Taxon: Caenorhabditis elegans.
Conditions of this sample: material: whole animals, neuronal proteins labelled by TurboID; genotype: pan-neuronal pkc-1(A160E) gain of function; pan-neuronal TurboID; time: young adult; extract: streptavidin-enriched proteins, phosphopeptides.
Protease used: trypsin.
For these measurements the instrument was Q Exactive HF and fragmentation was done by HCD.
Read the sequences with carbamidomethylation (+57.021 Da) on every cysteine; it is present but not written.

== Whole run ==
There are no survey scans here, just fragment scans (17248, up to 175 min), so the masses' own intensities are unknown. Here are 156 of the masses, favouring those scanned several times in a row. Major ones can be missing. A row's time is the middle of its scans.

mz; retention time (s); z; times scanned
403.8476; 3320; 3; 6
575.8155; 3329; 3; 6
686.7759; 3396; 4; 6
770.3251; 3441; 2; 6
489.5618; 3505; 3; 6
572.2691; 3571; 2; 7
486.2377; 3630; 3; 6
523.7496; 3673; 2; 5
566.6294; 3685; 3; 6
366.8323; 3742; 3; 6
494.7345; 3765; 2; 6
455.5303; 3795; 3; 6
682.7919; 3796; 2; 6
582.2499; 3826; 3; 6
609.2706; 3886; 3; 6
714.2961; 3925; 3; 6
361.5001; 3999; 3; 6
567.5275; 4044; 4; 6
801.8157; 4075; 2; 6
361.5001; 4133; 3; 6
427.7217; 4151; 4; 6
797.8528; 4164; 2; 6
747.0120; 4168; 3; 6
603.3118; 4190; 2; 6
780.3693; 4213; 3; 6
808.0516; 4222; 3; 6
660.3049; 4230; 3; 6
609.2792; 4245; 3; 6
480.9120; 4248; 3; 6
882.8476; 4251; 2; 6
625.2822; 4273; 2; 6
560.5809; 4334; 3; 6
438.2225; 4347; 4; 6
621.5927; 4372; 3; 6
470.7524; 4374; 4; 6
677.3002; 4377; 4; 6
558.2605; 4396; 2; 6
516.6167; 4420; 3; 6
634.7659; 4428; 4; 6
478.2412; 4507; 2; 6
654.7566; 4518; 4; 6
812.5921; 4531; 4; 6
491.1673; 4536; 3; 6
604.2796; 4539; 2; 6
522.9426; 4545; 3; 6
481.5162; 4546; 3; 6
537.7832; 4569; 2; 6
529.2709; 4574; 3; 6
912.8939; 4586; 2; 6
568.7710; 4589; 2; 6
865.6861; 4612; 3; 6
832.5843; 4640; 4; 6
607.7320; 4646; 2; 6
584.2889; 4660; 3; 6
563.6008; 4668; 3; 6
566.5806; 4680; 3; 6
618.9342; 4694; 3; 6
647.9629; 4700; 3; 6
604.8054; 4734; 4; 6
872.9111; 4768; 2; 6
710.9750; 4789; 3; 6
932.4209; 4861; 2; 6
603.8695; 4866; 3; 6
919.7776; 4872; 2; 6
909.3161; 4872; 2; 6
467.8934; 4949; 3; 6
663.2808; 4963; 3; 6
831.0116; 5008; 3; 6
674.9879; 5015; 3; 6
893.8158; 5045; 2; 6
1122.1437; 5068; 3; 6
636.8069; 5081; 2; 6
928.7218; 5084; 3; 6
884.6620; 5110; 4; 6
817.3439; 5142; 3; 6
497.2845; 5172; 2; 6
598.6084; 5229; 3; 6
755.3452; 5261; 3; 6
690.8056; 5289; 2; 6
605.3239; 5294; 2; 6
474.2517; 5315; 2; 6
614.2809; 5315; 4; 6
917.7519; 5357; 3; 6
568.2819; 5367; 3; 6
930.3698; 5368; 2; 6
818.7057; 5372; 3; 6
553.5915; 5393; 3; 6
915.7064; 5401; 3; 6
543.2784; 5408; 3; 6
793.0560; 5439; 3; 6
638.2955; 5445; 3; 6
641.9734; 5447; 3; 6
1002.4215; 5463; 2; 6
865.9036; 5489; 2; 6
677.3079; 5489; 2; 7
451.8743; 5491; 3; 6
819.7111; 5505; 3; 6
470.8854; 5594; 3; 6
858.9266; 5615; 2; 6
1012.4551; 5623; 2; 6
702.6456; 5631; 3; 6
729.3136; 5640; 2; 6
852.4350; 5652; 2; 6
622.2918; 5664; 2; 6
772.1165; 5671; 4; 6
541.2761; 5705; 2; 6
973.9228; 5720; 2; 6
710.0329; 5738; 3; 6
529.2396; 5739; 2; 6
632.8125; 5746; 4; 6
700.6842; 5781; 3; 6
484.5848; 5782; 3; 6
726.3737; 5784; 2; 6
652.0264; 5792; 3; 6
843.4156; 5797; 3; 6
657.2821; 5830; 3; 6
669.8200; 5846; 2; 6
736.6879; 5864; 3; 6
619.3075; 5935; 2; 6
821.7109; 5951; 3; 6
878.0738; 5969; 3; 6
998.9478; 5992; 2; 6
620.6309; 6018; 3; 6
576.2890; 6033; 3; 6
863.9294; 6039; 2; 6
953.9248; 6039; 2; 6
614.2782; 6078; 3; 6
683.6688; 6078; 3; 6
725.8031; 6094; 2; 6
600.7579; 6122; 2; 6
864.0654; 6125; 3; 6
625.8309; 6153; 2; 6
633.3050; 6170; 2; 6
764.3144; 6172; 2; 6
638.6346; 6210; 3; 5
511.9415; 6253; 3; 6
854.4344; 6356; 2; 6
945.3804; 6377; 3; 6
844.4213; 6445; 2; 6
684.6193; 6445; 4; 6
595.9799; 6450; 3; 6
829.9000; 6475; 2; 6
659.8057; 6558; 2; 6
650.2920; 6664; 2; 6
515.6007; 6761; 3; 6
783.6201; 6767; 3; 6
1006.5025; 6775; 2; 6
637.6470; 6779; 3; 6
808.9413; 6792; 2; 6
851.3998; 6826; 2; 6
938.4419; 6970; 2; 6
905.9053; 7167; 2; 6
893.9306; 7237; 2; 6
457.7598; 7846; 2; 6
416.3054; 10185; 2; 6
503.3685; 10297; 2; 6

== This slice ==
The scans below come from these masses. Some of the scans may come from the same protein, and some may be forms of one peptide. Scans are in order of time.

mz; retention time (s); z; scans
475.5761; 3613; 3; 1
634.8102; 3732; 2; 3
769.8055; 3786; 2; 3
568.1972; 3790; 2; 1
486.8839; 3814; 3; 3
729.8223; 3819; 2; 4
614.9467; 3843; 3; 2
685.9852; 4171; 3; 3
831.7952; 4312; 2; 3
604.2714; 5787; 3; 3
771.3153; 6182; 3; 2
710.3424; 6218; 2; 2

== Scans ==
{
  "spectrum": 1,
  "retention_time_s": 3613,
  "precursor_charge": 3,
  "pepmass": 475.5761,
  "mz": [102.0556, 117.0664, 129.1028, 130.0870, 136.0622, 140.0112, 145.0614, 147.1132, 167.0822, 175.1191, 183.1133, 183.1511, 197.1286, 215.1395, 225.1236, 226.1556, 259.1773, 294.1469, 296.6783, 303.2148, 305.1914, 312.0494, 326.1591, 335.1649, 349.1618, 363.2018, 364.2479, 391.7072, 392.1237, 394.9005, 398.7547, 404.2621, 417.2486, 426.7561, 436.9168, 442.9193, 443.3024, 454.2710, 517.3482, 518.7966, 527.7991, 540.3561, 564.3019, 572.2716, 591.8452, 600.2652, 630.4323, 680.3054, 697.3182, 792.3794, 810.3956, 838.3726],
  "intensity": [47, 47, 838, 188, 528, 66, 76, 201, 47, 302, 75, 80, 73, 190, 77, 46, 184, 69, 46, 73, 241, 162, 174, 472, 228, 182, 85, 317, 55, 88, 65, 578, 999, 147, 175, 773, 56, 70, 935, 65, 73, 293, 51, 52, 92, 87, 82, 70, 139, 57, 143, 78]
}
Candidates, best first:
1. GSKEES[Phospho]PILTKR - firm
From: CUB domain-containing protein (CELE_T28D6.5, I2HAF0)
Assigned peaks: 102.0556 -> imm E | 117.0664 -> a2 | 145.0614 -> b2 | 175.1191 -> y1 | 259.1773 -> y4^2+ | 303.2148 -> y2 | 349.1618 -> b7-H3PO4^2+ | 364.2479 -> y6^2+ | 398.7547 -> y7-H3PO4^2+ | 404.2621 -> y3 | 442.9193 -> parent-H3PO4^3+ | 517.3482 -> y4 | 527.7991 -> y9-H3PO4^2+ | 591.8452 -> y10-H3PO4^2+ | 600.2652 -> b6-H3PO4 | 630.4323 -> y5 | 697.3182 -> b7-H3PO4 | 810.3956 -> b8-H3PO4

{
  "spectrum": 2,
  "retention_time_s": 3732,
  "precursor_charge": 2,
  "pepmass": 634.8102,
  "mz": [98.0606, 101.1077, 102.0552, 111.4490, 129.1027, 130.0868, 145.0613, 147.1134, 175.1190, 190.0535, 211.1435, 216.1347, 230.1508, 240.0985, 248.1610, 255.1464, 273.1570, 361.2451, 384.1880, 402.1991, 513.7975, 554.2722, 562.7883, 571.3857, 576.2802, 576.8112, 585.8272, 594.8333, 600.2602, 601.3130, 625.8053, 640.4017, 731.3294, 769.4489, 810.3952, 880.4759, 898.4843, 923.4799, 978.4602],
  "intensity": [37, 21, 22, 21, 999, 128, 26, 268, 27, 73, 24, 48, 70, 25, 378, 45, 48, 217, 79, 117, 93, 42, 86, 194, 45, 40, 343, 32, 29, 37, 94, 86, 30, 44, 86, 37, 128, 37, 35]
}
Against scan 1, the neutral mass is about 156.10 Da lighter. Shared peaks include that scan's b2. Moved by the same mass: that scan's y2 to 147.1134 (y1 here), y3 to 248.1610 (y2 here), y4 to 361.2451 (y3 here).
Candidates, best first:
1. GSKEES[Phospho]PILTK - firm
From: CUB domain-containing protein (CELE_T28D6.5, I2HAF0)
Assigned peaks: 101.1077 -> imm K | 102.0552 -> imm E | 129.1027 -> y1-H2O | 130.0868 -> y1-NH3 | 145.0613 -> b2 | 147.1134 -> y1 | 211.1435 -> int(PI) | 216.1347 -> int(SK) | 230.1508 -> y2-H2O | 248.1610 -> y2 | 255.1464 -> b3-H2O | 273.1570 -> b3 | 361.2451 -> y3 | 384.1880 -> b4-H2O | 402.1991 -> b4 | 513.7975 -> y9-H3PO4^2+ | 554.2722 -> y9-NH3^2+ | 562.7883 -> y9^2+ | 571.3857 -> y5 | 585.8272 -> parent-H3PO4^2+ | 600.2602 -> b6-H3PO4 | 625.8053 -> parent-H2O^2+ | 640.4017 -> y6-H3PO4 | 769.4489 -> y7-H3PO4 | 810.3952 -> b8-H3PO4 | 898.4843 -> y8-H3PO4 | 923.4799 -> b9-H3PO4 | 978.4602 -> y8-H2O

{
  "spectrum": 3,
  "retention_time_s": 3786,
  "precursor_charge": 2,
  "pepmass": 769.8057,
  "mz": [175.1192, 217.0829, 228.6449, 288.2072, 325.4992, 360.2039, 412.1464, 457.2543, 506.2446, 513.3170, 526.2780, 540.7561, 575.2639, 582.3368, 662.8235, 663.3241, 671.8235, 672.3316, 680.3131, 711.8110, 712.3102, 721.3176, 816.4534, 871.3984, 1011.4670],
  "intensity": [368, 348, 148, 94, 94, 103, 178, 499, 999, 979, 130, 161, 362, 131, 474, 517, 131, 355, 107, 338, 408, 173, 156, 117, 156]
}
Candidates, best first:
1. TDGSS[Phospho]PPHS[Phospho]PQLR - good
From: Phosphofurin acidic cluster sorting protein 2 (pacs-1, Q95QA3)
Assigned peaks: 175.1192 -> y1 | 217.0829 -> b2 | 288.2072 -> y2 | 360.2039 -> y6-H3PO4^2+ | 457.2543 -> y8-H3PO4^2+ | 506.2446 -> y8^2+ | 513.3170 -> y4 | 540.7561 -> y9-H3PO4^2+ | 582.3368 -> y5-H3PO4 | 680.3131 -> y5 | 816.4534 -> y7-H3PO4 | 1011.4670 -> y8

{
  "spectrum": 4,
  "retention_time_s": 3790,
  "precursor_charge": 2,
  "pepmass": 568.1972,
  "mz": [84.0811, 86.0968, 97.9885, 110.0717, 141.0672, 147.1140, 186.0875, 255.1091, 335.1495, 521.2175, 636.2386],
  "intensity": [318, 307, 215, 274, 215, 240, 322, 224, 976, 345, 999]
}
Candidates, best first:
1. ANS[Phospho]FDADCR - firm
From: Acetylcholine receptor subunit alpha-type acr-16 (acr-16, P48180)
Assigned peaks: 186.0875 -> b2 | 255.1091 -> b3-H3PO4 | 335.1495 -> y2 | 521.2175 -> y4 | 636.2386 -> y5

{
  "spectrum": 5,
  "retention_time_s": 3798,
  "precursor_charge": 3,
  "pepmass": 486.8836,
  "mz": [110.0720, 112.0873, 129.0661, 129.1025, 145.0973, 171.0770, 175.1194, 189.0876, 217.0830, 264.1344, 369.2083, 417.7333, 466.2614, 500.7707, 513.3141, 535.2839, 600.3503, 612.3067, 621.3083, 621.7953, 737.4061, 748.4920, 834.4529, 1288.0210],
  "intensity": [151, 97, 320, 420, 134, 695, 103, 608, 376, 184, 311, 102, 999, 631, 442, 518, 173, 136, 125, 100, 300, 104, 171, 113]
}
Relative to scan 3, the neutral mass is about 79.97 Da lighter. Recurring here: that scan's b2, y1 and y4. Moved by the same mass, divided by the ion's charge: scan 3's y5 to 600.3503, y8^2+ to 466.2614.
Candidates, best first:
1. TDGSS[Phospho]PPHSPQLR - firm
From: Phosphofurin acidic cluster sorting protein 2 (pacs-1, Q95QA3)
Assigned peaks: 110.0720 -> imm H | 112.0873 -> imm R-NH3 | 175.1194 -> y1 | 189.0876 -> a2 | 217.0830 -> b2 | 369.2083 -> y6^2+ | 417.7333 -> y7^2+ | 466.2614 -> y8^2+ | 500.7707 -> y9-H3PO4^2+ | 513.3141 -> y4 | 600.3503 -> y5 | 621.7953 -> y11^2+ | 737.4061 -> y6 | 834.4529 -> y7

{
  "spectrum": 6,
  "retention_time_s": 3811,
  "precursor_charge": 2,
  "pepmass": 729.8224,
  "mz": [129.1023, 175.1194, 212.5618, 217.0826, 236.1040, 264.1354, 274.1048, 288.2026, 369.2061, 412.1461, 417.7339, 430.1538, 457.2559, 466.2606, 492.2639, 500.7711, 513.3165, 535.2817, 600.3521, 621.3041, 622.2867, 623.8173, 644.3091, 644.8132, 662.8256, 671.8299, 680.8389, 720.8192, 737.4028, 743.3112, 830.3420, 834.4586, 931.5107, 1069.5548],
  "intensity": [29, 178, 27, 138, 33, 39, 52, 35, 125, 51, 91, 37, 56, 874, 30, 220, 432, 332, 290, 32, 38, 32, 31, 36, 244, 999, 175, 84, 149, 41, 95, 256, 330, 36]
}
Same neutral mass as scan 5, at another charge and at about the same time. Shared peaks include that scan's y1, y4, y5, y6, y6^2+, y7, y7^2+ and y8^2+.
Candidates, best first:
1. TDGSS[Phospho]PPHSPQLR - firm
From: Phosphofurin acidic cluster sorting protein 2 (pacs-1, Q95QA3)
Assigned peaks: 175.1194 -> y1 | 217.0826 -> b2 | 274.1048 -> b3 | 288.2026 -> y2 | 369.2061 -> y6^2+ | 417.7339 -> y7^2+ | 430.1538 -> b8^2+ | 457.2559 -> y8-H2O^2+ | 466.2606 -> y8^2+ | 500.7711 -> y9-H3PO4^2+ | 513.3165 -> y4 | 600.3521 -> y5 | 680.8389 -> parent-H3PO4^2+ | 720.8192 -> parent-H2O^2+ | 737.4028 -> y6 | 834.4586 -> y7 | 931.5107 -> y8

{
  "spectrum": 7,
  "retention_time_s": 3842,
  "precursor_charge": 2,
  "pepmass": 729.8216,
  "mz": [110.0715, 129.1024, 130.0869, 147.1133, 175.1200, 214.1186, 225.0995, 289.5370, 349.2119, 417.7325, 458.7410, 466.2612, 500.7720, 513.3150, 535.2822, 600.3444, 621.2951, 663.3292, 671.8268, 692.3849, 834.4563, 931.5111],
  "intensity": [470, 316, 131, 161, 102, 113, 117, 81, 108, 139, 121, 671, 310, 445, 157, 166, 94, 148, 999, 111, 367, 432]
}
Same neutral mass as scan 5, in a different charge state. The peaks in common include scan 5's y1, y4, y5, y7, y7^2+ and y8^2+.
Candidates, best first:
1. TDGSS[Phospho]PPHSPQLR - fair
2. T[Phospho]DGSSPPHSPQLR - speculative
The fragments leave the site open.
From: Phosphofurin acidic cluster sorting protein 2 (pacs-1, Q95QA3)
Assigned peaks, taking the likeliest candidate: 110.0715 -> imm H | 175.1200 -> y1 | 225.0995 -> int(HS) | 417.7325 -> y7^2+ | 466.2612 -> y8^2+ | 500.7720 -> y9-H3PO4^2+ | 513.3150 -> y4 | 600.3444 -> y5 | 834.4563 -> y7 | 931.5111 -> y8

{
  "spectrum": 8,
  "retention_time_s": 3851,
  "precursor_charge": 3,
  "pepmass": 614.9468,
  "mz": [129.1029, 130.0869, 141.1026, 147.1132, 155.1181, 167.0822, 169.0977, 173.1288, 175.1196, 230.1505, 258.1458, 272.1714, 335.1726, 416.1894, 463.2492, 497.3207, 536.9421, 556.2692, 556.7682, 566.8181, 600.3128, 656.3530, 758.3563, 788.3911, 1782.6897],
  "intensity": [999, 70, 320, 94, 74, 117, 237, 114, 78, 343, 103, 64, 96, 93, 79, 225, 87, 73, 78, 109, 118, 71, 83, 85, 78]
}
Candidates, best first: unidentified

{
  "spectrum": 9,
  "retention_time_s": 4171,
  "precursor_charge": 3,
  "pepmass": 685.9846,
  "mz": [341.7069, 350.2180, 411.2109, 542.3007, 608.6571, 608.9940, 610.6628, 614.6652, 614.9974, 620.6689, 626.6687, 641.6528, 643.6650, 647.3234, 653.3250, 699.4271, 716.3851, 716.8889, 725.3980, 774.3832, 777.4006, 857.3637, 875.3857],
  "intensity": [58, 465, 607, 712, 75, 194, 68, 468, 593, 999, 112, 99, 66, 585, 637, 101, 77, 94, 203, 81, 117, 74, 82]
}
Candidates, best first:
1. RGQS[Phospho]PISS[Phospho]PASEPSAIRR - tentative
From: Serine/threonine-protein phosphatase 4 regulatory subunit 1 (ppfr-1, G5ECH5), if the peptide is right
Assigned peaks: 341.7069 -> y6-NH3^2+ | 350.2180 -> y6^2+ | 411.2109 -> b4-H3PO4 | 542.3007 -> y10^2+ | 653.3250 -> parent-H3PO4^3+ | 699.4271 -> y6 | 725.3980 -> y14-H3PO4^2+ | 774.3832 -> y14^2+ | 875.3857 -> b8-H3PO4

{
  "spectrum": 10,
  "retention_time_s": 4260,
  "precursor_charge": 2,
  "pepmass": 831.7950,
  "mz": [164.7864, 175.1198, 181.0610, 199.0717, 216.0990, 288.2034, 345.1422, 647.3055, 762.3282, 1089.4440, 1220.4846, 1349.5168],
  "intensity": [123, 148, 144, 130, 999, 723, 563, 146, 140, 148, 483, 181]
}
Candidates, best first:
1. SQEMS[Phospho]EEDEDDLR - firm
From: CUB domain-containing protein (CELE_T28D6.5, I2HAF0)
Assigned peaks: 175.1198 -> y1 | 199.0717 -> b2-NH3 | 216.0990 -> b2 | 288.2034 -> y2 | 345.1422 -> b3 | 647.3055 -> y5 | 762.3282 -> y6 | 1089.4440 -> y9-H3PO4 | 1220.4846 -> y10-H3PO4 | 1349.5168 -> y11-H3PO4

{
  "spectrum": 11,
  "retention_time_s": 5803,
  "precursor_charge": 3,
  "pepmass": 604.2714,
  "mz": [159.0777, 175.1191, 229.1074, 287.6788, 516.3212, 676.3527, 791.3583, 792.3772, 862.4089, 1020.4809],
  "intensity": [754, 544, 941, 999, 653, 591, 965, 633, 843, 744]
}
Candidates, best first:
1. RPCS[Phospho]PISAADCLVER - good
From: C2 domain-containing protein (CELE_DH11.5, G5EDP5)
Assigned peaks: 159.0777 -> int(SA) | 175.1191 -> y1 | 516.3212 -> y4 | 676.3527 -> y5 | 791.3583 -> y6 | 862.4089 -> y7 | 1020.4809 -> y9

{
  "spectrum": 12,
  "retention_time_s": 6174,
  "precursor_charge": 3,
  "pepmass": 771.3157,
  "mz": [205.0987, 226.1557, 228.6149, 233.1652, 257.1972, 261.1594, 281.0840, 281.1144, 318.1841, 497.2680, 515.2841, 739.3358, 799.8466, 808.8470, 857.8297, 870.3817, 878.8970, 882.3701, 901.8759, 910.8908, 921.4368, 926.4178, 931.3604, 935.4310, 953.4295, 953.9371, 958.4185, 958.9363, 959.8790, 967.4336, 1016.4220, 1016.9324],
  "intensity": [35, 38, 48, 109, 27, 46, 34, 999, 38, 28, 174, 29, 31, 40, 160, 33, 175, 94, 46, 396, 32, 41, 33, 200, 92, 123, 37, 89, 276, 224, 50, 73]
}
Candidates, best first: unassigned

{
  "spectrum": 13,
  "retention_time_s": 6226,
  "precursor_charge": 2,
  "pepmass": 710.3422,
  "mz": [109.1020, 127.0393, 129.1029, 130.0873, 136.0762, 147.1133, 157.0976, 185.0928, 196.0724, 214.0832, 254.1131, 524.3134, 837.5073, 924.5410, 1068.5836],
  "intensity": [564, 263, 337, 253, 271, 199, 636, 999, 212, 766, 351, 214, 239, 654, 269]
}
Candidates, best first:
1. SPS[Phospho]SGSLSLTYLK - good
2. S[Phospho]PSSGSLSLTYLK - speculative
The fragments leave the site open.
From: Phosphofurin acidic cluster sorting protein 2 (pacs-1, Q95QA3)
Assigned peaks, taking the likeliest candidate: 129.1029 -> y1-H2O | 130.0873 -> y1-NH3 | 136.0762 -> imm Y | 147.1133 -> y1 | 157.0976 -> a2 | 185.0928 -> b2 | 254.1131 -> b3-H3PO4 | 524.3134 -> y4 | 837.5073 -> y7 | 924.5410 -> y8 | 1068.5836 -> y10

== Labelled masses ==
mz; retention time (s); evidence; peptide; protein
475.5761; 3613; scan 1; GSKEES[Phospho]PILTKR; CUB domain-containing protein (I2HAF0)
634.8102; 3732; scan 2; GSKEES[Phospho]PILTK; CUB domain-containing protein (I2HAF0)
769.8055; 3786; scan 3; TDGSS[Phospho]PPHS[Phospho]PQLR; pacs-1
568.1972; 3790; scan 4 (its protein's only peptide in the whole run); ANS[Phospho]FDADCR; acr-16 (rests on one peptide)
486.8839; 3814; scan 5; TDGSS[Phospho]PPHSPQLR; pacs-1
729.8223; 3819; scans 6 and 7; TDGSS[Phospho]PPHSPQLR; pacs-1
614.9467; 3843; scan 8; no label; -
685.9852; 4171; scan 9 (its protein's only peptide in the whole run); RGQS[Phospho]PISS[Phospho]PASEPSAIRR (uncertain); ppfr-1, if the peptide is right (rests on one peptide)
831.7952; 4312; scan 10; SQEMS[Phospho]EEDEDDLR; CUB domain-containing protein (I2HAF0)
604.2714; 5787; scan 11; RPCS[Phospho]PISAADCLVER; C2 domain-containing protein (G5EDP5)
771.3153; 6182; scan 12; no label; -
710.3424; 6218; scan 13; SPS[Phospho]SGSLSLTYLK (site uncertain); pacs-1

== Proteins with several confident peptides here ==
- Scans 1, 2 and 10: 3 peptides of CUB domain-containing protein (CELE_T28D6.5, I2HAF0). These scans cover residues 457-468 and 812-824 of its 824 residues.
- Scans 3, 5, 6, 7 and 13: 2 peptides of Phosphofurin acidic cluster sorting protein 2 (pacs-1, Q95QA3). These scans cover residues 631-643 and 704-716 of its 803 residues.